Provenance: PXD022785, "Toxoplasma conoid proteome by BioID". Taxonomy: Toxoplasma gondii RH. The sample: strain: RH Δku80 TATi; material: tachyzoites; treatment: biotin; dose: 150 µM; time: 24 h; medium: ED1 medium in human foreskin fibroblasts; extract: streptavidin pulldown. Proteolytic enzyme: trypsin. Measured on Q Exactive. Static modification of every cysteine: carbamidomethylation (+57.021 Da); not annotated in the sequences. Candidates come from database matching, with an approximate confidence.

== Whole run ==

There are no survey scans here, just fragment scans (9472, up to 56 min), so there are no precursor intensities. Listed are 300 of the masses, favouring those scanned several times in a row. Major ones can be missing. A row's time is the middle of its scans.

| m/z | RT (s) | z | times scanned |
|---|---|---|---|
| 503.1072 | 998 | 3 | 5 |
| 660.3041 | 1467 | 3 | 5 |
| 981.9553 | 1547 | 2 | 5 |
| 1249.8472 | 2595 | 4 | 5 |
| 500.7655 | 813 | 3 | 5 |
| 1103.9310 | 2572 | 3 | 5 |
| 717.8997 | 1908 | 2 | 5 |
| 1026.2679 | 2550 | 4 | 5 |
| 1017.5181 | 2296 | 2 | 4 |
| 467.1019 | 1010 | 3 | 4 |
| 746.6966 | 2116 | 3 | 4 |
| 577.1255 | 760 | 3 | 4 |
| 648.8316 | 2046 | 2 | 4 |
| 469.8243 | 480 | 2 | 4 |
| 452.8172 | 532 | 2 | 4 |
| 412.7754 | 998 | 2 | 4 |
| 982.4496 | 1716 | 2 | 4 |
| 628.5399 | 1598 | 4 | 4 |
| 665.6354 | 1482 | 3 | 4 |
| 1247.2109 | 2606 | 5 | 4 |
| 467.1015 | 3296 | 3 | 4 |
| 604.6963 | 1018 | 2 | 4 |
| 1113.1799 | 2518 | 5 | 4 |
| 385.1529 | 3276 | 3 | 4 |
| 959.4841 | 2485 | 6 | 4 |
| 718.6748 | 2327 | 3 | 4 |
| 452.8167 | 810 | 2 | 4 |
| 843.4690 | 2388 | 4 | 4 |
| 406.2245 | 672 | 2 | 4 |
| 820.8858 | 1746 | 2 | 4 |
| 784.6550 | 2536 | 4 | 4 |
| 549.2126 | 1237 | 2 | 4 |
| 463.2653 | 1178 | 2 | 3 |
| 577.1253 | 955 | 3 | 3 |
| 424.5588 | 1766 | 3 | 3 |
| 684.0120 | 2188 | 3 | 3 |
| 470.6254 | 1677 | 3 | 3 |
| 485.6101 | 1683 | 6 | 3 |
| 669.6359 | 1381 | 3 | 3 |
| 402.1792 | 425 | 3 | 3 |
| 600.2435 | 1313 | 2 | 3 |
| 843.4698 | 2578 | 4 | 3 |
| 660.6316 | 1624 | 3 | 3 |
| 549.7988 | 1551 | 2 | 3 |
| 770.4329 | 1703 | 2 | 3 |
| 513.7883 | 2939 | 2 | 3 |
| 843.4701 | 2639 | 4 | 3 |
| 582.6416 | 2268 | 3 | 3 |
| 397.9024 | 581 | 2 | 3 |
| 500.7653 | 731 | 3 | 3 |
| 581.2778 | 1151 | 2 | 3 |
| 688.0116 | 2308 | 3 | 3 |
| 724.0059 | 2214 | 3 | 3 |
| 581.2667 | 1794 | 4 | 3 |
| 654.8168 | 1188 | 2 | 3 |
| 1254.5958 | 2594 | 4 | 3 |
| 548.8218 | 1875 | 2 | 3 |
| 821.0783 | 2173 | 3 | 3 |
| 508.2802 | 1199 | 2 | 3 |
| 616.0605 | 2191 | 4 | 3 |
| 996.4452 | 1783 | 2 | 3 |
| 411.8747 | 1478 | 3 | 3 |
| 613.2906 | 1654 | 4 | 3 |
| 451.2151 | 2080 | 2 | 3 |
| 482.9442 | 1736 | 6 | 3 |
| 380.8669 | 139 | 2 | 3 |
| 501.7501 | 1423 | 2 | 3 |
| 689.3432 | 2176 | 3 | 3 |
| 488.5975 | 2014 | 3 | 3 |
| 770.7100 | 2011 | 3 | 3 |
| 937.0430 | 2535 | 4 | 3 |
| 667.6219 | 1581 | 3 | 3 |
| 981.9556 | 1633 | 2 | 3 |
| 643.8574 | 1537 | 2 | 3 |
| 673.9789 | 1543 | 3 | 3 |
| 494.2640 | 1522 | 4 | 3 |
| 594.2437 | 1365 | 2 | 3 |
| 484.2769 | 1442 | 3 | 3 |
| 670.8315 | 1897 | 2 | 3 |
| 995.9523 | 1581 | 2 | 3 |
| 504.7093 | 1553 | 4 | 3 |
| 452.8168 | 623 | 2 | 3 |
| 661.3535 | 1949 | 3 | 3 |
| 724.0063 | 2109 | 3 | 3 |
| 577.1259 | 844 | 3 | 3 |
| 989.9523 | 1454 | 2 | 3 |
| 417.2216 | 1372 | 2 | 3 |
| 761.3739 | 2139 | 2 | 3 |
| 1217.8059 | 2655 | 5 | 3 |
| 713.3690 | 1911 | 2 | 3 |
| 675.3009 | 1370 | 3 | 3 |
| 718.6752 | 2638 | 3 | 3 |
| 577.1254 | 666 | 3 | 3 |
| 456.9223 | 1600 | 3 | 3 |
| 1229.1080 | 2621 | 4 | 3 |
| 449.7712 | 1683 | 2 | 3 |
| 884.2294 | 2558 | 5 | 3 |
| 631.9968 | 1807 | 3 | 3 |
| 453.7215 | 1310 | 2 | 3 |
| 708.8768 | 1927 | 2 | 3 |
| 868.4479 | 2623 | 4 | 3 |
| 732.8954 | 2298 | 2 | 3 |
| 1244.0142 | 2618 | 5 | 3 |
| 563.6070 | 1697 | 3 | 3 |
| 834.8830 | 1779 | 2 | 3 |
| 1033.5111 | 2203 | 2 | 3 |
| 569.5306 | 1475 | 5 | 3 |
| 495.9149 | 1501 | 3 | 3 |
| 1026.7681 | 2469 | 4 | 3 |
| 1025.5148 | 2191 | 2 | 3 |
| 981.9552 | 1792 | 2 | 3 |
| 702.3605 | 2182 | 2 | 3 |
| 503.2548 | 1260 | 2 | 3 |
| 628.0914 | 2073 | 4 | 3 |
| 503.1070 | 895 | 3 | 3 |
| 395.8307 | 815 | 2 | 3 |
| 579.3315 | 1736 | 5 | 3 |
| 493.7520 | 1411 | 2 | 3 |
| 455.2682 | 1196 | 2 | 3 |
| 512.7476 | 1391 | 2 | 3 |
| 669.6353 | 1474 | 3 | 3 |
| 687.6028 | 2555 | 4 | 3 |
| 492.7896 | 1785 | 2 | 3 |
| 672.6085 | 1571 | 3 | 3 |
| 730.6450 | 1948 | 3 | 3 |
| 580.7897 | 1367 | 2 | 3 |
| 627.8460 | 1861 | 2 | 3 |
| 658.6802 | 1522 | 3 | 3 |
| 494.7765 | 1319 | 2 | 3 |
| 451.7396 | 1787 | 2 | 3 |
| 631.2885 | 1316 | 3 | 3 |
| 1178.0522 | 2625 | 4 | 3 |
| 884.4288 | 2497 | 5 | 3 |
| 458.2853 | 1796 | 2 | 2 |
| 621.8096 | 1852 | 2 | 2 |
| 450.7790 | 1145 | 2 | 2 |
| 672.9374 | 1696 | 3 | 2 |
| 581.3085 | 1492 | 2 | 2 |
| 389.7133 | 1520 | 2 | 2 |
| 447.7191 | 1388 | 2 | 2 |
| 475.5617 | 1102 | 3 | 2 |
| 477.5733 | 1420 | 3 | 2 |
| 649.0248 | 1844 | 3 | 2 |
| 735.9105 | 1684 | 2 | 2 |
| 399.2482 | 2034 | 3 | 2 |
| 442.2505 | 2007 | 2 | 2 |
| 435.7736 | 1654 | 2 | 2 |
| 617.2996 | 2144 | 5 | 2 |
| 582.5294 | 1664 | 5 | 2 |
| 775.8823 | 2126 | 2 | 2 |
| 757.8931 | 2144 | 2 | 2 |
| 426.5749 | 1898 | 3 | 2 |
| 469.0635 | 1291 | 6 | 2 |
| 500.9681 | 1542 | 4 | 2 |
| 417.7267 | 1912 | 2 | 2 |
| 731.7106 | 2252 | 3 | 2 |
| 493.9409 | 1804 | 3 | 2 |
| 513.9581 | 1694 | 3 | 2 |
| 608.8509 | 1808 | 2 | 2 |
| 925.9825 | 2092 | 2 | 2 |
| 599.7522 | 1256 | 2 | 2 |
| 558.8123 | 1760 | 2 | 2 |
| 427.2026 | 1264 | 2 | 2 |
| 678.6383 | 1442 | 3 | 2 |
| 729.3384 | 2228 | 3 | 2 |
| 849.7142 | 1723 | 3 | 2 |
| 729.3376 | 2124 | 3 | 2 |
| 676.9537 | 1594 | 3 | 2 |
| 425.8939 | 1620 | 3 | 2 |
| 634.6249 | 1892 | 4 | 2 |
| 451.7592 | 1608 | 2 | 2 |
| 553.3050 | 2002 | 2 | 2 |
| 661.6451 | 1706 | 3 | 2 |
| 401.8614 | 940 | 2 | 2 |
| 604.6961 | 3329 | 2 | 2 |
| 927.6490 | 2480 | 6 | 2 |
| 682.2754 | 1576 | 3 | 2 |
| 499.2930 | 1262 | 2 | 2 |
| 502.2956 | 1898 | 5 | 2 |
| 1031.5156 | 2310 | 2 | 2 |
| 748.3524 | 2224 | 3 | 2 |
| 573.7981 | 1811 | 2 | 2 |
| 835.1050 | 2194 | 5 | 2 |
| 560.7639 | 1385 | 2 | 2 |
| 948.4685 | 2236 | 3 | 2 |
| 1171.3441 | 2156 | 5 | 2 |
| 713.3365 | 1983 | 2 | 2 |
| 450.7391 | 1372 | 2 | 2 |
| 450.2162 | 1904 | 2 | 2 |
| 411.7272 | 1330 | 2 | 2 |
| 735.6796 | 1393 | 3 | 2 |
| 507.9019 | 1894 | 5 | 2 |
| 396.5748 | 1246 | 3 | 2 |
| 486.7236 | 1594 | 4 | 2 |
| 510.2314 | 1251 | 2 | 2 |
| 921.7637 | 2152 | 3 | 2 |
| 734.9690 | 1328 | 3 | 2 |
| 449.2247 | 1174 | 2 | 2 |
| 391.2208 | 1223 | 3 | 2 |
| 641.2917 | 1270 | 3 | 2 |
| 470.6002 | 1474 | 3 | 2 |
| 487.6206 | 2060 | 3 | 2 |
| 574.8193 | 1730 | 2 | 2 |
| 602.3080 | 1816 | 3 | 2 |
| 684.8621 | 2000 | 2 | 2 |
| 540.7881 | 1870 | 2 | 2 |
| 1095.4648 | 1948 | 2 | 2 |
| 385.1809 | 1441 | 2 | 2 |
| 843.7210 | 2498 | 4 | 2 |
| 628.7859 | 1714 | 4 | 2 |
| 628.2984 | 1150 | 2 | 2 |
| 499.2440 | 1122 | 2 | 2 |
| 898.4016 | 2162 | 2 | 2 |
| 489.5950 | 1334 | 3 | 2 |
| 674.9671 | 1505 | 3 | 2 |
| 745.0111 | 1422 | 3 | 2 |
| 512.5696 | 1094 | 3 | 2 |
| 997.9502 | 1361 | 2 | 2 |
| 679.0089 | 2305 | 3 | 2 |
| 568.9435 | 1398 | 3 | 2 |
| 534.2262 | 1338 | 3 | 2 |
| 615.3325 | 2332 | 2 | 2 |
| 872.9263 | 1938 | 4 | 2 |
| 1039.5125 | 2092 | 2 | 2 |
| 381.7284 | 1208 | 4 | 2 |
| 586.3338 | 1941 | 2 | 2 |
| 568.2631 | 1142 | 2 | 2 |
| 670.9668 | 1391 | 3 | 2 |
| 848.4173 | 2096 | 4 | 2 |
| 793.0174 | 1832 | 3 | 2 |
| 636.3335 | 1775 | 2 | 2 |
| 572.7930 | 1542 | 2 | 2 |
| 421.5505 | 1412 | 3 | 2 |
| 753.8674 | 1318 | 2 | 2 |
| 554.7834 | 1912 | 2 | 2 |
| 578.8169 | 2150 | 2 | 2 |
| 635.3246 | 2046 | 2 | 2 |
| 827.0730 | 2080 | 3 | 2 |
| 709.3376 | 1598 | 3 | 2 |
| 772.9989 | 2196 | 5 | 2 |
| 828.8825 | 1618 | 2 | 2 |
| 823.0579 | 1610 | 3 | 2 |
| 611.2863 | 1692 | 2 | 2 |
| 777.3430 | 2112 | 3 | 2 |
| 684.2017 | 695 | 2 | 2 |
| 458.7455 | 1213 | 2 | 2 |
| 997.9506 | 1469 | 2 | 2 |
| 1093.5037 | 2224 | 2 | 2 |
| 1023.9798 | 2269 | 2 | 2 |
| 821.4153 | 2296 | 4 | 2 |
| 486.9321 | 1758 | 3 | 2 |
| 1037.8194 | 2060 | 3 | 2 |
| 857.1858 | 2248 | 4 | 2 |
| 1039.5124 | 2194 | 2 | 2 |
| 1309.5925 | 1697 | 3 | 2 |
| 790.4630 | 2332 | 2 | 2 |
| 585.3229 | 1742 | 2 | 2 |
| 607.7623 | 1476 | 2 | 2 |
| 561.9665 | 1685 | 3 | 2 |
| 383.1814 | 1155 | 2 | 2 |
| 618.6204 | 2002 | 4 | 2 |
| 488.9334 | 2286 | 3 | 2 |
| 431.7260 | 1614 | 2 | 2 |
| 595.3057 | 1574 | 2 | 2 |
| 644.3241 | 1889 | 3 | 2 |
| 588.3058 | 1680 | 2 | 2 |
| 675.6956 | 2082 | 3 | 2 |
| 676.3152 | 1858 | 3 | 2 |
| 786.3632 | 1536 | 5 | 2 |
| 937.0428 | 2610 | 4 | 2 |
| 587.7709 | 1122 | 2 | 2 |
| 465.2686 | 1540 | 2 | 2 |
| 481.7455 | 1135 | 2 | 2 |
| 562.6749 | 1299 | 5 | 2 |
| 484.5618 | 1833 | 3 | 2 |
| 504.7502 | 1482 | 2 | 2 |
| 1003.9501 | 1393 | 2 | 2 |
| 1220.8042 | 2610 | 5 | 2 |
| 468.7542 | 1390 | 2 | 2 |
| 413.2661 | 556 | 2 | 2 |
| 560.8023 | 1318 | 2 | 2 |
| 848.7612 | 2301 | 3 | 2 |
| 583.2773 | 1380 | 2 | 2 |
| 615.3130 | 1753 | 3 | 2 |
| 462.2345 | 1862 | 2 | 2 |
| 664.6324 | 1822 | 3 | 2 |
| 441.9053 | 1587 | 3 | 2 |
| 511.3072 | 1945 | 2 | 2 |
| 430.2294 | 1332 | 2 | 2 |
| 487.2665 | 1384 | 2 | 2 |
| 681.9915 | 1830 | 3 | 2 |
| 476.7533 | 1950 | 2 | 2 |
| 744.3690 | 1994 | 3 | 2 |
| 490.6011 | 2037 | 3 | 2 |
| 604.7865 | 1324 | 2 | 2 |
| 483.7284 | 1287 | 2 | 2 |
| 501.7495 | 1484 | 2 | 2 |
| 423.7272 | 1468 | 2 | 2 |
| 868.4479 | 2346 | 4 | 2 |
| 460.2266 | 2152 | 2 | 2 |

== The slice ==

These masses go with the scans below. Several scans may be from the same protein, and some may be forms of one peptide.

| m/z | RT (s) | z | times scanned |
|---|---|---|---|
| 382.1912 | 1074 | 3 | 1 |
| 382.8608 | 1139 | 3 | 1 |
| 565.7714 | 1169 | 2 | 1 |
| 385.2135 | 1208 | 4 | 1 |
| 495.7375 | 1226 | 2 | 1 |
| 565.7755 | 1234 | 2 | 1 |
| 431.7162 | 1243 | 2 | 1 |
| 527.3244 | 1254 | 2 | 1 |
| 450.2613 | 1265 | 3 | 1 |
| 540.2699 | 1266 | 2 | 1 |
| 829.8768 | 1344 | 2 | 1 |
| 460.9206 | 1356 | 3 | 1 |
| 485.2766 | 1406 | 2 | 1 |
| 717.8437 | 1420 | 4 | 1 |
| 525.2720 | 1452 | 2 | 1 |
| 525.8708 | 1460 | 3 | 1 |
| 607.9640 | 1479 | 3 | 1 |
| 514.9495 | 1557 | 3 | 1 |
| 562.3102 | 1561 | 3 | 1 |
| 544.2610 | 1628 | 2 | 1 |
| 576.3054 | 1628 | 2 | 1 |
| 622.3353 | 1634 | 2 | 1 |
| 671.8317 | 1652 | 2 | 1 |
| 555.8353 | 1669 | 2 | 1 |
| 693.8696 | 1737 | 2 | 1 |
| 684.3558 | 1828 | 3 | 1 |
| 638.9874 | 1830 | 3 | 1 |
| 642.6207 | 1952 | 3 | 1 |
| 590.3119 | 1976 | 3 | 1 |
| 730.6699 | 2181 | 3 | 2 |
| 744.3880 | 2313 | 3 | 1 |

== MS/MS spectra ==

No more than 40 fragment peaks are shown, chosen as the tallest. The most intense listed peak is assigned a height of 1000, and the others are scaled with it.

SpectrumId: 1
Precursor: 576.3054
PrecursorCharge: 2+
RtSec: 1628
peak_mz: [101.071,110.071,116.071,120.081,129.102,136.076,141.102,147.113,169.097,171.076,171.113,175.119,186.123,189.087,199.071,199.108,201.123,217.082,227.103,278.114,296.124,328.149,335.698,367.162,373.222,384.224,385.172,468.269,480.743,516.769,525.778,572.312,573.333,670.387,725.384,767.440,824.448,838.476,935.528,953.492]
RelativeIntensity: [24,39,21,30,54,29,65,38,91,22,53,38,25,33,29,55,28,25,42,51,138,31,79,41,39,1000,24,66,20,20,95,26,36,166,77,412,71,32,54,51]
Best candidate: ESPAPPSLPTR
ID confidence: confident
From: Uncharacterized protein (TGRH88_031570, A0A7J6KAG3)
Identified fragments: 141.102 (int(PA-CO)), 169.097 (int(PA)), 171.113 (int(PT-CO)), 175.119 (y1), 189.087 (a2), 199.071 (b2-H2O), 199.108 (int(PT)), 201.123 (int(SL)), 217.082 (b2), 296.124 (b3-H2O), 335.698 (y6++), 367.162 (b4-H2O), 373.222 (y3), 384.224 (y7++), 385.172 (b4), 468.269 (y9++), 573.333 (y5), 670.387 (y6), 767.440 (y7), 838.476 (y8), 935.528 (y9)

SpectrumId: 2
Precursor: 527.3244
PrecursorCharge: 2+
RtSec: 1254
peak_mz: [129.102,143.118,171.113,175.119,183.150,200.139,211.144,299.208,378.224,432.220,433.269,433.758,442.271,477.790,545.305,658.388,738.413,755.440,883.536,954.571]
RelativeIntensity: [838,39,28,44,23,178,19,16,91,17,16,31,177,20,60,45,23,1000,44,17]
Best candidate: VAKPVAIEAR
ID confidence: leaning
Competing matches: VKAPVAIEAR (doubtful)
Identified fragments for the leading candidate: 143.118 (a2), 171.113 (b2), 175.119 (y1), 200.139 (int(AK)), 299.208 (b3), 378.224 (y7++), 433.269 (y8-H2O++), 433.758 (y8-NH3++), 442.271 (y8++), 477.790 (y9++), 658.388 (y6), 738.413 (y7-NH3), 755.440 (y7), 883.536 (y8), 954.571 (y9)

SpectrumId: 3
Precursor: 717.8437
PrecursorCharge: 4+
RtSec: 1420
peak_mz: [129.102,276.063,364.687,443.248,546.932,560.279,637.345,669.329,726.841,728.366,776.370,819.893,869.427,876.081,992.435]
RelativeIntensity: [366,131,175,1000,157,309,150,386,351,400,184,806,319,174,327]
Best candidate: IEN[Deamidated]GKAEETSAVSVDHAEDARPSAAGQK
ID confidence: fairly confident
From: Uncharacterized protein (TGRH88_031570, A0A7J6KAG3)
Identified fragments: 129.102 (y1-H2O), 443.248 (y9++), 546.932 (y16+++), 669.329 (y13++), 726.841 (y14++), 776.370 (y15++), 819.893 (y16++), 869.427 (y17++), 876.081 (y26+++), 992.435 (b19++)

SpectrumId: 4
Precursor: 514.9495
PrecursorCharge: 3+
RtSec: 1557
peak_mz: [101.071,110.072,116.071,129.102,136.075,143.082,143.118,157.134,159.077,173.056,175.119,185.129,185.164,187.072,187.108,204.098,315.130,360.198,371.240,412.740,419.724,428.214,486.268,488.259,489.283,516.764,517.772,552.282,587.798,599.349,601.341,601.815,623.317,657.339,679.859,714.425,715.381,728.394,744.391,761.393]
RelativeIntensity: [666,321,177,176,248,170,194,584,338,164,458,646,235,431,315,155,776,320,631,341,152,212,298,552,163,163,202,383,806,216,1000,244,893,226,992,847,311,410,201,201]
Best candidate: LALAAANAVSGDGTRR
ID confidence: confident
From: Uncharacterized protein (TGRH88_031570, A0A7J6KAG3)
Identified fragments: 157.134 (a2), 175.119 (y1), 185.129 (b2), 489.283 (y4), 516.764 (y10++), 552.282 (y11++), 587.798 (y12++), 623.317 (y13++), 679.859 (y14++), 715.381 (y15++)

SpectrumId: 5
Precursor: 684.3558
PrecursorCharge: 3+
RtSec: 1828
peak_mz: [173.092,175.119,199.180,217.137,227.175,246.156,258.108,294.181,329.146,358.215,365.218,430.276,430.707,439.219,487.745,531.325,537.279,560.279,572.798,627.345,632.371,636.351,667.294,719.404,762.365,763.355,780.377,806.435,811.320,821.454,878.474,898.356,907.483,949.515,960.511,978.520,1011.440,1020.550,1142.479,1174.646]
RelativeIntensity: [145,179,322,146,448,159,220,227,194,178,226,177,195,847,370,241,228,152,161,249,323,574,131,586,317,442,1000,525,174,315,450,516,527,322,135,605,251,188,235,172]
Best candidate: QGWHSALPPVATSSTTAIAR
ID confidence: fairly confident
From: Uncharacterized protein (TGRH88_031570, A0A7J6KAG3)
Identified fragments: 173.092 (int(AT)), 175.119 (y1), 246.156 (y2), 294.181 (int(PPV)), 365.218 (int(PPVA)), 430.276 (y4), 430.707 (b8-NH3++), 439.219 (b8++), 487.745 (b9++), 531.325 (y5), 537.279 (b10++), 572.798 (b11++), 627.345 (y13-H2O++), 632.371 (y6), 636.351 (y13++), 667.294 (b6), 719.404 (y7), 762.365 (b7-H2O), 763.355 (b7-NH3), 780.377 (b7), 806.435 (y8), 907.483 (y9), 960.511 (y10-H2O), 978.520 (y10), 1174.646 (y12)

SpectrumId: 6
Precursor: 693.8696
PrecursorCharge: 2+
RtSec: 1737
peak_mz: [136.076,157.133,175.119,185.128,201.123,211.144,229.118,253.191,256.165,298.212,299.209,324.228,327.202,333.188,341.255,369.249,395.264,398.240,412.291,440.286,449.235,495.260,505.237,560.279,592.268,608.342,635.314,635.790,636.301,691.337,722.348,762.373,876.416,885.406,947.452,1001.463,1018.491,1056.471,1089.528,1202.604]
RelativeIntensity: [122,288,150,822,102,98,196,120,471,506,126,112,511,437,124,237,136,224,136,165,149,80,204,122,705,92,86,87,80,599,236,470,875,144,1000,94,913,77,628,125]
Against scan 4, this peptide measures about 156.10 Da lighter. Recurring here: that scan's b2 and y1. Shifted by that mass: that scan's y4 to 333.188 (y3 here).
Best candidate: LALAAANAVSGDGTR
ID confidence: confident
From: Uncharacterized protein (TGRH88_031570, A0A7J6KAG3)
Identified fragments: 157.133 (a2), 175.119 (y1), 185.128 (b2), 256.165 (int(ALA)), 298.212 (b3), 327.202 (int(ALAA)), 333.188 (y3), 341.255 (a4), 369.249 (b4), 412.291 (a5), 440.286 (b5), 505.237 (y5), 592.268 (y6), 608.342 (b7-NH3), 691.337 (y7), 762.373 (y8), 876.416 (y9), 947.452 (y10), 1001.463 (y11-NH3), 1018.491 (y11), 1089.528 (y12), 1202.604 (y13)
Likely interfering peptide: LDTGNYSWSSQK (2+), giving 229.118 (b2), 449.235 (y4), 635.314 (y5), 722.348 (y6), 885.406 (y7), 1056.471 (y9)

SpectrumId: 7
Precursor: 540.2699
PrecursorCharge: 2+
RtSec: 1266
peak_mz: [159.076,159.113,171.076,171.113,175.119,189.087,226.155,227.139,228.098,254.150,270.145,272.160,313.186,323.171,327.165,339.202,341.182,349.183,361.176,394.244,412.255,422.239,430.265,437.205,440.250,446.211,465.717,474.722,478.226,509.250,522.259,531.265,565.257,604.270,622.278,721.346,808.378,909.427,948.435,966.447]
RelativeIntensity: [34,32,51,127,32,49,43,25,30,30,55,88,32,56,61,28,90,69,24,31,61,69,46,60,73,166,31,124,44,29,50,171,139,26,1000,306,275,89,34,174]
Best candidate: LGTSVGSESSR
ID confidence: confident
From: Uncharacterized protein (TGRH88_031570, A0A7J6KAG3)
Identified fragments: 159.076 (int(GT)), 171.076 (int(TS-H2O)), 171.113 (b2), 175.119 (y1), 189.087 (int(TS)), 254.150 (b3-H2O), 272.160 (b3), 341.182 (b4-H2O), 349.183 (y3), 361.176 (y7++), 440.250 (b5-H2O), 446.211 (y9-H2O++), 474.722 (y10-H2O++), 478.226 (y4), 531.265 (parent-H2O++), 565.257 (y5), 604.270 (y6-H2O), 622.278 (y6), 721.346 (y7), 808.378 (y8), 909.427 (y9), 948.435 (y10-H2O), 966.447 (y10)

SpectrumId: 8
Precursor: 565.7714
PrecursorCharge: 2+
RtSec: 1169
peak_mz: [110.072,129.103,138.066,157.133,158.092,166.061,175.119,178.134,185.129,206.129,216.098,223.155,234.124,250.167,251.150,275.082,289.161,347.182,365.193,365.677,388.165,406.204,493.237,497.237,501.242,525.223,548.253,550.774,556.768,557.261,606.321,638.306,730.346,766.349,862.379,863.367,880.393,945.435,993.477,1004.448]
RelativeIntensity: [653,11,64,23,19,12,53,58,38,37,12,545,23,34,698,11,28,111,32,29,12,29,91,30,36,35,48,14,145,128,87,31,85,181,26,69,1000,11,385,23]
Best candidate: HLNCLSSSGR
ID confidence: confident
From: Uncharacterized protein (TGRH88_031570, A0A7J6KAG3)
Identified fragments: 110.072 (imm H), 158.092 (y1-NH3), 175.119 (y1), 223.155 (a2), 251.150 (b2), 275.082 (int(NC)), 347.182 (b3-H2O), 365.193 (b3), 388.165 (int(LNC)), 406.204 (y4), 493.237 (y5), 497.237 (y9++), 525.223 (b4), 556.768 (parent-H2O++), 557.261 (parent-NH3++), 606.321 (y6), 638.306 (b5), 766.349 (y7), 862.379 (y8-H2O), 863.367 (y8-NH3), 880.393 (y8), 993.477 (y9)

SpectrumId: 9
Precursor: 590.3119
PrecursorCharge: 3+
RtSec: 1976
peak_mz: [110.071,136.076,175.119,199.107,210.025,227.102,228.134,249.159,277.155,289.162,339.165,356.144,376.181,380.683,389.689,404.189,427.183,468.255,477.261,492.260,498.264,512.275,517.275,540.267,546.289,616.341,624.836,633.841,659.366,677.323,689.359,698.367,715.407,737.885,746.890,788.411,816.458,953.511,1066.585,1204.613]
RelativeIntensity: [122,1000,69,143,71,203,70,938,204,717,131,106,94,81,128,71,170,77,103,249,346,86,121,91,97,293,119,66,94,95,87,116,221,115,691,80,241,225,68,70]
Best candidate: YLPEEALHTVVIDNR
ID confidence: confident
From: Uncharacterized protein (TGRH88_031570, A0A7J6KAG3)
Identified fragments: 110.071 (imm H), 136.076 (imm Y), 175.119 (y1), 199.107 (int(PE-CO)), 227.102 (int(PE)), 249.159 (a2), 277.155 (b2), 289.162 (y2), 356.144 (int(PEE)), 404.189 (y3), 427.183 (int(PEEA)), 468.255 (y8-H2O++), 477.261 (y8++), 498.264 (y13+++), 517.275 (y4), 540.267 (int(PEEAL)), 616.341 (y5), 624.836 (y11-H2O++), 633.841 (y11++), 677.323 (int(PEEALH)), 689.359 (y12-H2O++), 698.367 (y12++), 715.407 (y6), 737.885 (y13-H2O++), 746.890 (y13++), 816.458 (y7), 953.511 (y8)

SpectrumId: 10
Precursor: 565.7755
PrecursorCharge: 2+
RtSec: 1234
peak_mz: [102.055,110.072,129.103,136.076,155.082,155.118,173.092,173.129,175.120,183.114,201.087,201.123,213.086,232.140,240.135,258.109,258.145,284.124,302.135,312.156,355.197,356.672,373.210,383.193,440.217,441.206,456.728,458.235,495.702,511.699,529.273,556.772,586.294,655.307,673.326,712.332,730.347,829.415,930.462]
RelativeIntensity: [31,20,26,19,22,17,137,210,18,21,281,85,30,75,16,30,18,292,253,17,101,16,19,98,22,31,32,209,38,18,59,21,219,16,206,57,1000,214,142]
Best candidate: AETVGSGAPEGR
ID confidence: confident
From: Uncharacterized protein (TGRH88_031570, A0A7J6KAG3)
Identified fragments: 102.055 (imm E), 173.092 (a2), 173.129 (int(TV-CO)), 175.120 (y1), 183.114 (int(TV-H2O)), 201.087 (b2), 201.123 (int(TV)), 232.140 (y2), 240.135 (int(TVG-H2O)), 258.145 (int(TVG)), 284.124 (b3-H2O), 302.135 (b3), 356.672 (y8-H2O++), 383.193 (b4-H2O), 440.217 (b5-H2O), 441.206 (y4-NH3), 456.728 (y10-H2O++), 458.235 (y4), 529.273 (y5), 556.772 (parent-H2O++), 586.294 (y6), 655.307 (b8-H2O), 712.332 (y8-H2O), 730.347 (y8), 829.415 (y9), 930.462 (y10)

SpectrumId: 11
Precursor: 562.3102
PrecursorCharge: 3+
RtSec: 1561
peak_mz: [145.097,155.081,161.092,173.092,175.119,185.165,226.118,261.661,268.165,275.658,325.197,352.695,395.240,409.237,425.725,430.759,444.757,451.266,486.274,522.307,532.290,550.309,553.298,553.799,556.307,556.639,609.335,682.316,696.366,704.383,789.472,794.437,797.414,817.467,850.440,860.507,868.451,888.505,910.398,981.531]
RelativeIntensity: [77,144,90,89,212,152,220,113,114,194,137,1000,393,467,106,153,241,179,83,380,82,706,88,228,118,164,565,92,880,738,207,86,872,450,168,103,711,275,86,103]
Best candidate: PARPQPGLATSSAYIR
ID confidence: confident
From: Uncharacterized protein (TGRH88_031570, A0A7J6KAG3)
Identified fragments: 145.097 (int(AT-CO)), 155.081 (int(PG)), 173.092 (int(AT)), 175.119 (y1), 226.118 (int(PQ)), 268.165 (int(PGL)), 275.658 (b5++), 325.197 (b3), 352.695 (b7++), 409.237 (b8++), 425.725 (y8-H2O++), 444.757 (b9++), 451.266 (y3), 486.274 (b10-H2O++), 522.307 (y4), 550.309 (b5), 556.307 (parent-H2O+++), 556.639 (parent-H2O+++ M+1), 609.335 (y5), 696.366 (y6), 704.383 (b7), 789.472 (a8), 794.437 (y15++), 797.414 (y7), 817.467 (b8), 850.440 (y8-H2O), 860.507 (a9), 868.451 (y8), 888.505 (b9), 981.531 (y9)

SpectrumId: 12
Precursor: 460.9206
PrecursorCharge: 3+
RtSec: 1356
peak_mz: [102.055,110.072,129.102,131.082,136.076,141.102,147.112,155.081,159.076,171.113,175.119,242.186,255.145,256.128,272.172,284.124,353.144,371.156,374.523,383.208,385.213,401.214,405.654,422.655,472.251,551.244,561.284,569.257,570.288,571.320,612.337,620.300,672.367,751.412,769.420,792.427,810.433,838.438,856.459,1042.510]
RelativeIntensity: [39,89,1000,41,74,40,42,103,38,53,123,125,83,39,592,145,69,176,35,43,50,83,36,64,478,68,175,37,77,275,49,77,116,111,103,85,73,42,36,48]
Best candidate: LKPGESPTVAEPR
ID confidence: confident
From: Ferlin 2 (TGRH88_069870, A0A7J6K2G0)
Identified fragments: 102.055 (imm E), 155.081 (int(PG)), 171.113 (int(VA)), 175.119 (y1), 242.186 (b2), 255.145 (y2-NH3), 272.172 (y2), 284.124 (int(PGE)), 371.156 (int(PGES)), 385.213 (y7++), 401.214 (y3), 472.251 (y4), 561.284 (y11-H2O++), 569.257 (int(PGESPT)), 570.288 (y11++), 571.320 (y5), 612.337 (b6), 672.367 (y6), 751.412 (y7-H2O), 769.420 (y7), 792.427 (b8-H2O), 810.433 (b8), 838.438 (y8-H2O), 856.459 (y8), 1042.510 (y10)

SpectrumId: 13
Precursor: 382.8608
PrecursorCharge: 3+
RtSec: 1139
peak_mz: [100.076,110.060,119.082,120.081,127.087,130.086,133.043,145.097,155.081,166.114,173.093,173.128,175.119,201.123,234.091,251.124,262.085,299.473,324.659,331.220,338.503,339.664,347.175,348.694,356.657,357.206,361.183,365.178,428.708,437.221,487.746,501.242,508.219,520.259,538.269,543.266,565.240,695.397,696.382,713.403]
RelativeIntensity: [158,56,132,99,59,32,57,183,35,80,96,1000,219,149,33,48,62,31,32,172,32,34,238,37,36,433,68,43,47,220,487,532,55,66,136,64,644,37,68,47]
Best candidate: ATTCPAVDRR
ID confidence: confident
From: Uncharacterized protein (TGRH88_031570, A0A7J6KAG3)
Identified fragments: 133.043 (imm C(cam)), 145.097 (a2), 155.081 (b2-H2O), 166.114 (y2++), 173.093 (b2), 175.119 (y1), 331.220 (y2), 348.694 (y6-NH3++), 357.206 (y6++), 428.708 (y7-NH3++), 437.221 (y7++), 487.746 (y8++), 538.269 (y9++), 695.397 (y6-H2O), 696.382 (y6-NH3), 713.403 (y6)

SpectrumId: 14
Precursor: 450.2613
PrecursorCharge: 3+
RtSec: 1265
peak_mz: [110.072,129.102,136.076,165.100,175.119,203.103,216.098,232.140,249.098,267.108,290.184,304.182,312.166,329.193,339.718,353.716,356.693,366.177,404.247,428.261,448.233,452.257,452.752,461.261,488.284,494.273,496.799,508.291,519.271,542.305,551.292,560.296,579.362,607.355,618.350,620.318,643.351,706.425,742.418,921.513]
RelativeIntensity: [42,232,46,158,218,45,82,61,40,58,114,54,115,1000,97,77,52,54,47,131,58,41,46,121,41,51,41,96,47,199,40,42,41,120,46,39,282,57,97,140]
Best candidate: LKEHVVTNVPGR
ID confidence: confident
From: Uncharacterized protein (TGRH88_031570, A0A7J6KAG3)
Identified fragments: 110.072 (imm H), 165.100 (y3++), 175.119 (y1), 216.098 (int(TN)), 232.140 (y2), 249.098 (int(EH-H2O)), 267.108 (int(EH)), 304.182 (b5++), 312.166 (y3-NH3), 329.193 (y3), 353.716 (b6++), 366.177 (int(EHV)), 428.261 (y4), 452.257 (b8-H2O++), 452.752 (b8-NH3++), 461.261 (b8++), 494.273 (int(KEHV)), 508.291 (b4), 542.305 (y5), 579.362 (a5), 607.355 (b5), 618.350 (y11++), 643.351 (y6), 706.425 (b6), 742.418 (y7), 921.513 (b8)

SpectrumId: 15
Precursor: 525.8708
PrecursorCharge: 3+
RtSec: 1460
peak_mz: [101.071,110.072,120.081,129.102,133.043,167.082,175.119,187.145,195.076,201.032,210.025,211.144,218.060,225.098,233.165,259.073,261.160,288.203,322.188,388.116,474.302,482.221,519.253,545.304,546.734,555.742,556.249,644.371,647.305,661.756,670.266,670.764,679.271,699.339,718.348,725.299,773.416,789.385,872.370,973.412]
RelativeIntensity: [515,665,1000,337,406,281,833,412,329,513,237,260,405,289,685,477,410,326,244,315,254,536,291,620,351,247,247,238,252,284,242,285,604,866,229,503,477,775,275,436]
Best candidate: GCCSHTFNECFR at M+1
ID confidence: confident
From: Ferlin 2 (TGRH88_069870, A0A7J6K2G0)
Identified fragments: 110.072 (imm H), 120.081 (imm F), 133.043 (imm C(cam)), 175.119 (y1), 218.060 (b2), 322.188 (y2), 482.221 (y3), 546.734 (y8-H2O++), 555.742 (y8++), 556.249 (y8++ M+1), 670.266 (y10-H2O++), 670.764 (y10-NH3++), 679.271 (y10++), 725.299 (y5), 872.370 (y6), 973.412 (y7)

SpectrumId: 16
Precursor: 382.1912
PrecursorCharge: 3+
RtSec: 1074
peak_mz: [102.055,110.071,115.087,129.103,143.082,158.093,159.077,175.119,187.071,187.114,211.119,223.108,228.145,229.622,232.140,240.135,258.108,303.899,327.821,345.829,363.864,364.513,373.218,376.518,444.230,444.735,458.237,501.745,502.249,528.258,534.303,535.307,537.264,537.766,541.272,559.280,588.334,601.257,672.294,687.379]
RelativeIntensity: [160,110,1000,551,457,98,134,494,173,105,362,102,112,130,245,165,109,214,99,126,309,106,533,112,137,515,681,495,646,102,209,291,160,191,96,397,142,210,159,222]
Best candidate: AADAEKTPEGR
ID confidence: confident
From: Uncharacterized protein (TGRH88_031570, A0A7J6KAG3)
Identified fragments: 102.055 (imm E), 115.087 (a2), 143.082 (b2), 158.093 (y1-NH3), 159.077 (int(AD-CO)), 175.119 (y1), 187.071 (int(AD)), 229.622 (y4++), 232.140 (y2), 258.108 (b3), 376.518 (parent-NH3+++), 444.230 (y8++), 458.237 (y4), 501.745 (y9++), 528.258 (y10-H2O++), 537.264 (y10++), 537.766 (y10++ M+1), 541.272 (y5-H2O), 559.280 (y5), 687.379 (y6)

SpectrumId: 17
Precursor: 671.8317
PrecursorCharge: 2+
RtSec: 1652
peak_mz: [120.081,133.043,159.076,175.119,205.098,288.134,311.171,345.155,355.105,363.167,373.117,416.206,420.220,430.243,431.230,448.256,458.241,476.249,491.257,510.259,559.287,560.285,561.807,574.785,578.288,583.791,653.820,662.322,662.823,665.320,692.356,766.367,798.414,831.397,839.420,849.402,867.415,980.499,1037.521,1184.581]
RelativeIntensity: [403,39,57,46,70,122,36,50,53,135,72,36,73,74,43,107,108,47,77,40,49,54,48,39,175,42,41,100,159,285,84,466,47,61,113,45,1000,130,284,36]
Best candidate: GTFGLTTSSASASR
ID confidence: confident
From: Uncharacterized protein (TGRH88_031570, A0A7J6KAG3)
Identified fragments: 120.081 (imm F), 159.076 (b2), 175.119 (y1), 205.098 (int(FG)), 288.134 (b3-H2O), 345.155 (b4-H2O), 363.167 (b4), 420.220 (y4), 448.256 (a5), 458.241 (b5-H2O), 476.249 (b5), 491.257 (y5), 510.259 (y11-H2O++), 559.287 (b6-H2O), 578.288 (y6), 583.791 (y12-H2O++), 662.823 (parent-H2O++), 665.320 (y7), 766.367 (y8), 849.402 (y9-H2O), 867.415 (y9), 980.499 (y10), 1037.521 (y11), 1184.581 (y12)

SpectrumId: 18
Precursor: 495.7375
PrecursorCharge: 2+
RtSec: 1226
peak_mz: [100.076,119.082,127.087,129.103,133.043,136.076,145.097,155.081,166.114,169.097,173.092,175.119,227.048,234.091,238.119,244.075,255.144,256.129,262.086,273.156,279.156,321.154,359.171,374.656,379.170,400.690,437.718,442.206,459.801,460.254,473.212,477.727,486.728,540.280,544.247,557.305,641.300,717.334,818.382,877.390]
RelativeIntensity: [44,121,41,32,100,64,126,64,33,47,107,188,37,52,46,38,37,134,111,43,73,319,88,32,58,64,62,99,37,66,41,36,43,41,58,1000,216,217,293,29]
Compared with scan 13, the neutral mass is about 156.10 Da lighter. Shared peaks include that scan's b2 and y1. Shifted by that mass, divided by the ion's charge: scan 13's y6 to 557.305 (y5 here), y6++ to 279.156 (y5++ here), y7++ to 359.171 (y6++ here).
Best candidate: ATTCPAVDR
ID confidence: confident
From: Uncharacterized protein (TGRH88_031570, A0A7J6KAG3)
Identified fragments: 133.043 (imm C(cam)), 145.097 (a2), 155.081 (b2-H2O), 169.097 (int(PA)), 173.092 (b2), 175.119 (y1), 234.091 (int(TC-CO)), 244.075 (int(TC-H2O)), 256.129 (b3-H2O), 262.086 (int(TC)), 279.156 (y5++), 359.171 (y6++), 400.690 (y7-H2O++), 460.254 (y4), 486.728 (parent-H2O++), 540.280 (y5-NH3), 557.305 (y5), 717.334 (y6), 818.382 (y7)

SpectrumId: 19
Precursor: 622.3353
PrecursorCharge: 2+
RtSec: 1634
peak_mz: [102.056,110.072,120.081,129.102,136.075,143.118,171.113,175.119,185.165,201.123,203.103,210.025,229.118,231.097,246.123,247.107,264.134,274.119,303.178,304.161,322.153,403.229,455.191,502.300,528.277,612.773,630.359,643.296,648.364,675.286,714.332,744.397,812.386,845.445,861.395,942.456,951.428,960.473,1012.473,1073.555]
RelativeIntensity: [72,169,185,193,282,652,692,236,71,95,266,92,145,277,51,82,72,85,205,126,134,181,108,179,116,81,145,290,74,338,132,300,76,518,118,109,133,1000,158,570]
Best candidate: AVIDTNQVVER
ID confidence: confident
From: Ferlin 2 (TGRH88_069870, A0A7J6K2G0)
Identified fragments: 102.056 (imm E), 143.118 (a2), 171.113 (b2), 175.119 (y1), 201.123 (int(ID-CO)), 229.118 (int(ID)), 304.161 (y2), 403.229 (y3), 502.300 (y4), 528.277 (y9-H2O++), 630.359 (y5), 744.397 (y6), 845.445 (y7), 942.456 (y8-H2O), 960.473 (y8), 1073.555 (y9)

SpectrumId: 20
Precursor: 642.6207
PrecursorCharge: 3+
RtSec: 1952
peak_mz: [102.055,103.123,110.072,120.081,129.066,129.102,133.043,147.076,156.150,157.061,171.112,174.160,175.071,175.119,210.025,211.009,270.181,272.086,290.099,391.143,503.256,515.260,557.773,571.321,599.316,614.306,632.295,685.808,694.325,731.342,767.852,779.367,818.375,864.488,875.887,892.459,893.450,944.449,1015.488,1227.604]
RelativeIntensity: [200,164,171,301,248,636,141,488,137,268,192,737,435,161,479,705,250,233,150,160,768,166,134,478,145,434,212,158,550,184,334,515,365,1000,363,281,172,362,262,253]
Best candidate: SSDTFCPTHLFEPSSGR at M+1
ID confidence: confident
From: Uncharacterized protein (TGRH88_031570, A0A7J6KAG3)
Identified fragments: 102.055 (imm E), 110.072 (imm H), 120.081 (imm F), 133.043 (imm C(cam)), 147.076 (a2), 157.061 (b2-H2O), 175.071 (b2), 175.119 (y1), 272.086 (b3-H2O), 290.099 (b3), 391.143 (b4), 503.256 (y5), 515.260 (y9++), 614.306 (y11++), 632.295 (y6), 685.808 (y12-NH3++), 694.325 (y12++), 767.852 (y13++), 779.367 (y7), 818.375 (y14++), 875.887 (b16++), 892.459 (y8), 1227.604 (y11)

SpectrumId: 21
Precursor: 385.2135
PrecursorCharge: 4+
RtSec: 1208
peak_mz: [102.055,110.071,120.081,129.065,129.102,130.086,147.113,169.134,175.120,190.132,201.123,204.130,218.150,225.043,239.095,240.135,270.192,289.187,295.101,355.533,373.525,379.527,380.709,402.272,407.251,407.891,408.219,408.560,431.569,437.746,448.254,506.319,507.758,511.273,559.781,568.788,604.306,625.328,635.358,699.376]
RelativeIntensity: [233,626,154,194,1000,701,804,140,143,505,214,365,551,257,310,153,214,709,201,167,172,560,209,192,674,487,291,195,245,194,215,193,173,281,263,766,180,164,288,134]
Best candidate: RLHVEKEEDIAAK
ID confidence: confident
From: Uncharacterized protein (TGRH88_031570, A0A7J6KAG3)
Identified fragments: 102.055 (imm E), 110.071 (imm H), 129.102 (y1-H2O), 130.086 (y1-NH3), 147.113 (y1), 201.123 (y2-NH3), 204.130 (b3++), 218.150 (y2), 270.192 (b2), 289.187 (y3), 379.527 (b9+++), 380.709 (parent-H2O++++), 402.272 (y4), 407.251 (b3), 437.746 (b7-H2O++), 506.319 (b4), 507.758 (y9-H2O++), 511.273 (b8++), 559.781 (b9-H2O++), 568.788 (b9++), 625.328 (b10++), 635.358 (b5)

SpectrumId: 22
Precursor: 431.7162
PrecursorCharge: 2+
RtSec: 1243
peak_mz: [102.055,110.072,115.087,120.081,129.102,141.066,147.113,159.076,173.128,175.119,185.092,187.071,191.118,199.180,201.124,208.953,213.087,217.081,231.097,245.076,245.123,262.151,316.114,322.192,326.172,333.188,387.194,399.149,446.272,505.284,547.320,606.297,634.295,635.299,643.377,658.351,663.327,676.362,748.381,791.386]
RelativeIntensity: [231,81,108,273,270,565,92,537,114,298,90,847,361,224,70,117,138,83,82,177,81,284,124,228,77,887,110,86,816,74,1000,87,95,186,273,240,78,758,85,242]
Best candidate: ADETLASR
ID confidence: confident
From: Uncharacterized protein (TGRH88_031570, A0A7J6KAG3)
Identified fragments: 102.055 (imm E), 159.076 (a2), 175.119 (y1), 187.071 (b2), 213.087 (int(ET-H2O)), 217.081 (int(DE-CO)), 231.097 (int(ET)), 245.076 (int(DE)), 245.123 (y2-NH3), 262.151 (y2), 316.114 (b3), 333.188 (y3), 387.194 (y7-H2O++), 399.149 (b4-H2O), 446.272 (y4), 547.320 (y5), 658.351 (y6-H2O), 676.362 (y6), 791.386 (y7)

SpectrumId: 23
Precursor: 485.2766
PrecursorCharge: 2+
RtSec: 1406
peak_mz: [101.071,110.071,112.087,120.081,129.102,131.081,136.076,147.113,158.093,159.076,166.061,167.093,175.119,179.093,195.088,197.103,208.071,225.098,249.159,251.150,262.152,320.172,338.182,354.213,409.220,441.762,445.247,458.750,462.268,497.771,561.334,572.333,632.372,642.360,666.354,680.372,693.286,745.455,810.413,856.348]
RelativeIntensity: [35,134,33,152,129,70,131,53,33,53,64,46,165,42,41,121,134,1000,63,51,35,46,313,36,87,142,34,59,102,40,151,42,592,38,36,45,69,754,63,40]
Best candidate: SHLAVSLSR
ID confidence: confident
From: Uncharacterized protein (TGRH88_031570, A0A7J6KAG3)
Identified fragments: 110.071 (imm H), 112.087 (imm R-NH3), 158.093 (y1-NH3), 175.119 (y1), 197.103 (a2), 225.098 (b2), 251.150 (int(HL)), 262.152 (y2), 320.172 (b3-H2O), 338.182 (b3), 409.220 (b4), 441.762 (y8++), 462.268 (y4), 561.334 (y5), 632.372 (y6), 745.455 (y7)

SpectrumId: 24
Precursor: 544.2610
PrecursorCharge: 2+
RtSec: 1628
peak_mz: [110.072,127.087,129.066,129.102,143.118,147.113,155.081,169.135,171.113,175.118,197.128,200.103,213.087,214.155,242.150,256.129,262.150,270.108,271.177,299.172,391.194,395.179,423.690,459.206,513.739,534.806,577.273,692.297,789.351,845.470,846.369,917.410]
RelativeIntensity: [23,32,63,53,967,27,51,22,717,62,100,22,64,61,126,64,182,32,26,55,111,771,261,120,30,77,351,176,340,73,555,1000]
Best candidate: AVAGPDWESR
ID confidence: confident
From: Uncharacterized protein (TGRH88_031570, A0A7J6KAG3)
Identified fragments: 127.087 (int(GP-CO)), 129.066 (int(AG)), 143.118 (a2), 155.081 (int(GP)), 171.113 (b2), 175.118 (y1), 213.087 (int(PD)), 214.155 (a3), 242.150 (b3), 262.150 (y2), 270.108 (int(GPD)), 271.177 (a4), 299.172 (b4), 391.194 (y3), 395.179 (y6++), 423.690 (y7++), 459.206 (y8++), 577.273 (y4), 692.297 (y5), 789.351 (y6), 846.369 (y7), 917.410 (y8)

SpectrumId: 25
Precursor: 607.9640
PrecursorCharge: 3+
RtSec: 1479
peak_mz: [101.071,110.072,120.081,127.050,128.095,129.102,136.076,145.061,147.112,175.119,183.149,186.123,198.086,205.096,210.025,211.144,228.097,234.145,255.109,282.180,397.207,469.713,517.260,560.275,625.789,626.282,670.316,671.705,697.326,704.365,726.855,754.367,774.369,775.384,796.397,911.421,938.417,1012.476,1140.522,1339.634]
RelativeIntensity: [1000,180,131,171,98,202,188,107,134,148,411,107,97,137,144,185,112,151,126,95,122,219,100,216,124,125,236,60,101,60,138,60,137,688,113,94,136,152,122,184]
Best candidate: GSQPIAQQTDVHYYSK
ID confidence: confident
From: Ferlin 2 (TGRH88_069870, A0A7J6K2G0)
Identified fragments: 101.071 (imm Q), 110.072 (imm H), 127.050 (b2-H2O), 129.102 (y1-H2O), 136.076 (imm Y), 145.061 (b2), 147.112 (y1), 183.149 (int(PI-CO)), 211.144 (int(PI)), 234.145 (y2), 255.109 (b3-H2O), 282.180 (int(PIA)), 397.207 (y3), 517.260 (y13+++), 560.275 (y4), 625.789 (y10-H2O++), 626.282 (y10-NH3++), 670.316 (y11++), 697.326 (y5), 726.855 (y12++), 775.384 (y13++), 796.397 (y6), 911.421 (y7), 1012.476 (y8), 1140.522 (y9), 1339.634 (y11)

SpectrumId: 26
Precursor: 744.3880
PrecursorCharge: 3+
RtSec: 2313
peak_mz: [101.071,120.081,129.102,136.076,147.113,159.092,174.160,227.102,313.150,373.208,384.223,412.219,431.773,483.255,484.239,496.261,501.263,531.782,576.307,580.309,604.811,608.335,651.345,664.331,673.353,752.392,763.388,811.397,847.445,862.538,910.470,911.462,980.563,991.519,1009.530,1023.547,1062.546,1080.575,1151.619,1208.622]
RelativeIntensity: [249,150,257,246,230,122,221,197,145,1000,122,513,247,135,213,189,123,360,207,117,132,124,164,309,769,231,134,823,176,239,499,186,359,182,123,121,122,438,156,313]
Best candidate: SPQVPVSGLGSAAGLVFYQPEK
ID confidence: fairly confident
From: Uncharacterized protein (TGRH88_031570, A0A7J6KAG3)
Identified fragments: 101.071 (imm Q), 120.081 (imm F), 129.102 (y1-H2O), 136.076 (imm Y), 147.113 (y1), 227.102 (int(PE)), 313.150 (b3), 373.208 (y3), 384.223 (a4), 412.219 (b4), 483.255 (y4-H2O), 484.239 (y4-NH3), 501.263 (y4), 531.782 (y9-H2O++), 576.307 (y10++), 608.335 (b6), 664.331 (y5), 752.392 (b8), 811.397 (y6), 910.470 (y7), 991.519 (b11-H2O), 1009.530 (b11), 1023.547 (y8), 1062.546 (b12-H2O), 1080.575 (b12), 1208.622 (b14)

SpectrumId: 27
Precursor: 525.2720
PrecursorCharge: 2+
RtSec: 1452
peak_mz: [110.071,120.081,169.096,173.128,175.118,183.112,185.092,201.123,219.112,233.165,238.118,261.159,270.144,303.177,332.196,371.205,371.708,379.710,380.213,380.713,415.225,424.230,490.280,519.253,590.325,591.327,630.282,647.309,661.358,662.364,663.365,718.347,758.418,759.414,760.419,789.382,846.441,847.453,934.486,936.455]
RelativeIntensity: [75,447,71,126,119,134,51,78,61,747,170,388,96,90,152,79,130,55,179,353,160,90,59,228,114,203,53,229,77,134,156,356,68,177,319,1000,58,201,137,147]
Best candidate: LFAAQSEGAR
ID confidence: confident
From: Uncharacterized protein (TGRH88_031570, A0A7J6KAG3)
Identified fragments: 120.081 (imm F), 175.118 (y1), 219.112 (int(FA)), 233.165 (a2), 261.159 (b2), 303.177 (y3), 332.196 (b3), 519.253 (y5), 630.282 (y6-NH3), 647.309 (y6), 718.347 (y7), 789.382 (y8), 936.455 (y9)

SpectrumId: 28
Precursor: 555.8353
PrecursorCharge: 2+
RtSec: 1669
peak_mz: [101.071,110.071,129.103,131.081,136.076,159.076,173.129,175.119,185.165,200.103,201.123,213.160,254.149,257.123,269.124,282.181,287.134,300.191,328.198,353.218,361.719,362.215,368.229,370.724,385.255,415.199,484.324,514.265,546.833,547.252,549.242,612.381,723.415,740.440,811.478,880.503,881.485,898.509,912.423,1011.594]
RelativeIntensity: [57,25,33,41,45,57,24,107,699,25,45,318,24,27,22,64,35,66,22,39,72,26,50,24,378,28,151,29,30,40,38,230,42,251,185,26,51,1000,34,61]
Best candidate: VLSAQQVPLR
ID confidence: confident
From: Uncharacterized protein (TGRH88_031570, A0A7J6KAG3)
Identified fragments: 101.071 (imm Q), 131.081 (int(SA-CO)), 159.076 (int(SA)), 173.129 (int(LS-CO)), 175.119 (y1), 185.165 (a2), 200.103 (int(AQ)), 201.123 (int(LS)), 213.160 (b2), 257.123 (int(QQ)), 269.124 (int(SAQ-H2O)), 282.181 (b3-H2O), 287.134 (int(SAQ)), 300.191 (b3), 353.218 (b4-H2O), 368.229 (y3-NH3), 370.724 (y6++), 385.255 (y3), 484.324 (y4), 546.833 (parent-H2O++), 612.381 (y5), 723.415 (y6-NH3), 740.440 (y6), 811.478 (y7), 880.503 (y8-H2O), 881.485 (y8-NH3), 898.509 (y8), 1011.594 (y9)

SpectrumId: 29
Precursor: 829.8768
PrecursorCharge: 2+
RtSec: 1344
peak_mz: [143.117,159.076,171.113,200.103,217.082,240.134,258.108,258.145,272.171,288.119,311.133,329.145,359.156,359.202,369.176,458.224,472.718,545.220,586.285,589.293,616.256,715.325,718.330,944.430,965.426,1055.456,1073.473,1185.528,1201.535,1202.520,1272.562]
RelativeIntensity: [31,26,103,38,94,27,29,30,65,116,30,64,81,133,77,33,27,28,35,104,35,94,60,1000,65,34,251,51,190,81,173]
Best candidate: VASEAQEPEETESPR
ID confidence: confident
From: Uncharacterized protein (TGRH88_031570, A0A7J6KAG3)
Identified fragments: 143.117 (a2), 159.076 (int(AS)), 171.113 (b2), 200.103 (int(AQ)), 217.082 (int(SE)), 240.134 (b3-H2O), 258.108 (int(QE)), 258.145 (b3), 272.171 (y2), 288.119 (int(ASE)), 311.133 (int(EAQ-H2O)), 329.145 (int(EAQ)), 359.156 (int(ASEA)), 359.202 (y3), 369.176 (b4-H2O), 458.224 (b5), 472.718 (y8++), 586.285 (b6), 589.293 (y5), 715.325 (b7), 718.330 (y6), 944.430 (y8), 1055.456 (y9-H2O), 1073.473 (y9), 1201.535 (y10), 1272.562 (y11)

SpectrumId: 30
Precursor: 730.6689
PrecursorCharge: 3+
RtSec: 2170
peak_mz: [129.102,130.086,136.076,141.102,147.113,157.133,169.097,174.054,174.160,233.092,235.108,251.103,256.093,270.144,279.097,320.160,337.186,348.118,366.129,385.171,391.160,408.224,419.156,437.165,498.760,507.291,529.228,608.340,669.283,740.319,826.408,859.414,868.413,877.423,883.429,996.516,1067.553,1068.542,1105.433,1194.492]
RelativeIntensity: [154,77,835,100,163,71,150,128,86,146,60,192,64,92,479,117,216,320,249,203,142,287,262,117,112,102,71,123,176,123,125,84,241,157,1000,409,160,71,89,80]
Best candidate: unassigned

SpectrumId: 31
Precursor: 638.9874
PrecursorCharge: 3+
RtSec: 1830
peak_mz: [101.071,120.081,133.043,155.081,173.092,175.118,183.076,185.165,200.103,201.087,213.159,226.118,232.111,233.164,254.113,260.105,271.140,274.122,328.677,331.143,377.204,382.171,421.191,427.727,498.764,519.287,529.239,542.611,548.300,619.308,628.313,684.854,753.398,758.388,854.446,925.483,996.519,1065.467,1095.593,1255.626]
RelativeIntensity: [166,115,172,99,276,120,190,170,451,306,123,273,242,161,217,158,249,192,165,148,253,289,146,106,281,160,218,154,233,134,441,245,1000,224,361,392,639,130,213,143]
Best candidate: EAAQFLCVAATPHGSSLR
ID confidence: confident
From: Uncharacterized protein (TGRH88_031570, A0A7J6KAG3)
Identified fragments: 101.071 (imm Q), 120.081 (imm F), 133.043 (imm C(cam)), 173.092 (a2), 175.118 (y1), 183.076 (b2-H2O), 200.103 (int(AQ)), 201.087 (b2), 232.111 (int(CV-CO)), 254.113 (b3-H2O), 260.105 (int(CV)), 271.140 (int(AAQ)), 274.122 (int(LC)), 328.677 (y6++), 331.143 (int(CVA)), 377.204 (y7++), 382.171 (b4-H2O), 421.191 (int(FLC)), 427.727 (y8++), 498.764 (y10++), 519.287 (y5), 529.239 (b5-H2O), 548.300 (y11++), 619.308 (y12-H2O++), 628.313 (y12++), 684.854 (y13++), 753.398 (y7), 758.388 (y14++), 854.446 (y8), 925.483 (y9), 996.519 (y10), 1095.593 (y11), 1255.626 (y12)

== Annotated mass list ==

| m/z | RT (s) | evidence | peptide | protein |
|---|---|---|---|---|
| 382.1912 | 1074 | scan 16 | AADAEKTPEGR | Uncharacterized protein (A0A7J6KAG3) |
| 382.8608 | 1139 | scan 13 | ATTCPAVDRR | Uncharacterized protein (A0A7J6KAG3) |
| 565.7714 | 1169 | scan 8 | HLNCLSSSGR | Uncharacterized protein (A0A7J6KAG3) |
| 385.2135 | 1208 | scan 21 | RLHVEKEEDIAAK | Uncharacterized protein (A0A7J6KAG3) |
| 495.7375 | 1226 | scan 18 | ATTCPAVDR | Uncharacterized protein (A0A7J6KAG3) |
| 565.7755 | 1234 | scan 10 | AETVGSGAPEGR | Uncharacterized protein (A0A7J6KAG3) |
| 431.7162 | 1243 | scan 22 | ADETLASR | Uncharacterized protein (A0A7J6KAG3) |
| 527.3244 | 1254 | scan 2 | VAKPVAIEAR (uncertain) | - |
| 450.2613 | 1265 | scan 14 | LKEHVVTNVPGR | Uncharacterized protein (A0A7J6KAG3) |
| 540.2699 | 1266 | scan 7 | LGTSVGSESSR | Uncharacterized protein (A0A7J6KAG3) |
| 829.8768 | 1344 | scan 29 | VASEAQEPEETESPR | Uncharacterized protein (A0A7J6KAG3) |
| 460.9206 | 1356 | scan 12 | LKPGESPTVAEPR | TGRH88_069870 |
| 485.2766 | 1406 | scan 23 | SHLAVSLSR | Uncharacterized protein (A0A7J6KAG3) |
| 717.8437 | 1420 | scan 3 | IEN[Deamidated]GKAEETSAVSVDHAEDARPSAAGQK | Uncharacterized protein (A0A7J6KAG3) |
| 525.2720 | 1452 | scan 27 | LFAAQSEGAR | Uncharacterized protein (A0A7J6KAG3) |
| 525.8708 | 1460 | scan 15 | GCCSHTFNECFR at M+1 | TGRH88_069870 |
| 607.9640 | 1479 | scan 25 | GSQPIAQQTDVHYYSK | TGRH88_069870 |
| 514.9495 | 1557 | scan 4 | LALAAANAVSGDGTRR | Uncharacterized protein (A0A7J6KAG3) |
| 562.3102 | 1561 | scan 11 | PARPQPGLATSSAYIR | Uncharacterized protein (A0A7J6KAG3) |
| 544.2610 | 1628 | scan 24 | AVAGPDWESR | Uncharacterized protein (A0A7J6KAG3) |
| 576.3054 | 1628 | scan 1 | ESPAPPSLPTR | Uncharacterized protein (A0A7J6KAG3) |
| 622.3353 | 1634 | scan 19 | AVIDTNQVVER | TGRH88_069870 |
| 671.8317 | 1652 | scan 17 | GTFGLTTSSASASR | Uncharacterized protein (A0A7J6KAG3) |
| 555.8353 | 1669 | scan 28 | VLSAQQVPLR | Uncharacterized protein (A0A7J6KAG3) |
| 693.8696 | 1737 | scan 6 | LALAAANAVSGDGTR | Uncharacterized protein (A0A7J6KAG3) |
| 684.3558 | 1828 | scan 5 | QGWHSALPPVATSSTTAIAR | Uncharacterized protein (A0A7J6KAG3) |
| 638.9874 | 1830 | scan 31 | EAAQFLCVAATPHGSSLR | Uncharacterized protein (A0A7J6KAG3) |
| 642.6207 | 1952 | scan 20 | SSDTFCPTHLFEPSSGR at M+1 | Uncharacterized protein (A0A7J6KAG3) |
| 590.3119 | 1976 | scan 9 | YLPEEALHTVVIDNR | Uncharacterized protein (A0A7J6KAG3) |
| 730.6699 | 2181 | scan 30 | unassigned | - |
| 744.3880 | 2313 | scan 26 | SPQVPVSGLGSAAGLVFYQPEK | Uncharacterized protein (A0A7J6KAG3) |

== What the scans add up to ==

- Scans 1, 3, 4, 5, 6, 7, 8, 9, 10, 11, 13, 14, 16, 17, 18, 20, 21, 22, 23, 24, 26, 27, 28, 29 and 31: 25 peptides of Uncharacterized protein (TGRH88_031570, A0A7J6KAG3). These scans cover residues 147-178, 234-241, 251-260, 319-334, 340-365, 378-388, 426-450, 457-476, 495-509, 547-556, 570-592, 595-616, 658-676, 692-719, 750-766, 1024-1034, 1060-1069 and 1099-1113 of its 1265 residues.
- Scans 12, 15, 19 and 25: 4 peptides of Ferlin 2 (TGRH88_069870, A0A7J6K2G0). These scans cover residues 163-173, 220-231, 631-643 and 1243-1258 of its 1426 residues.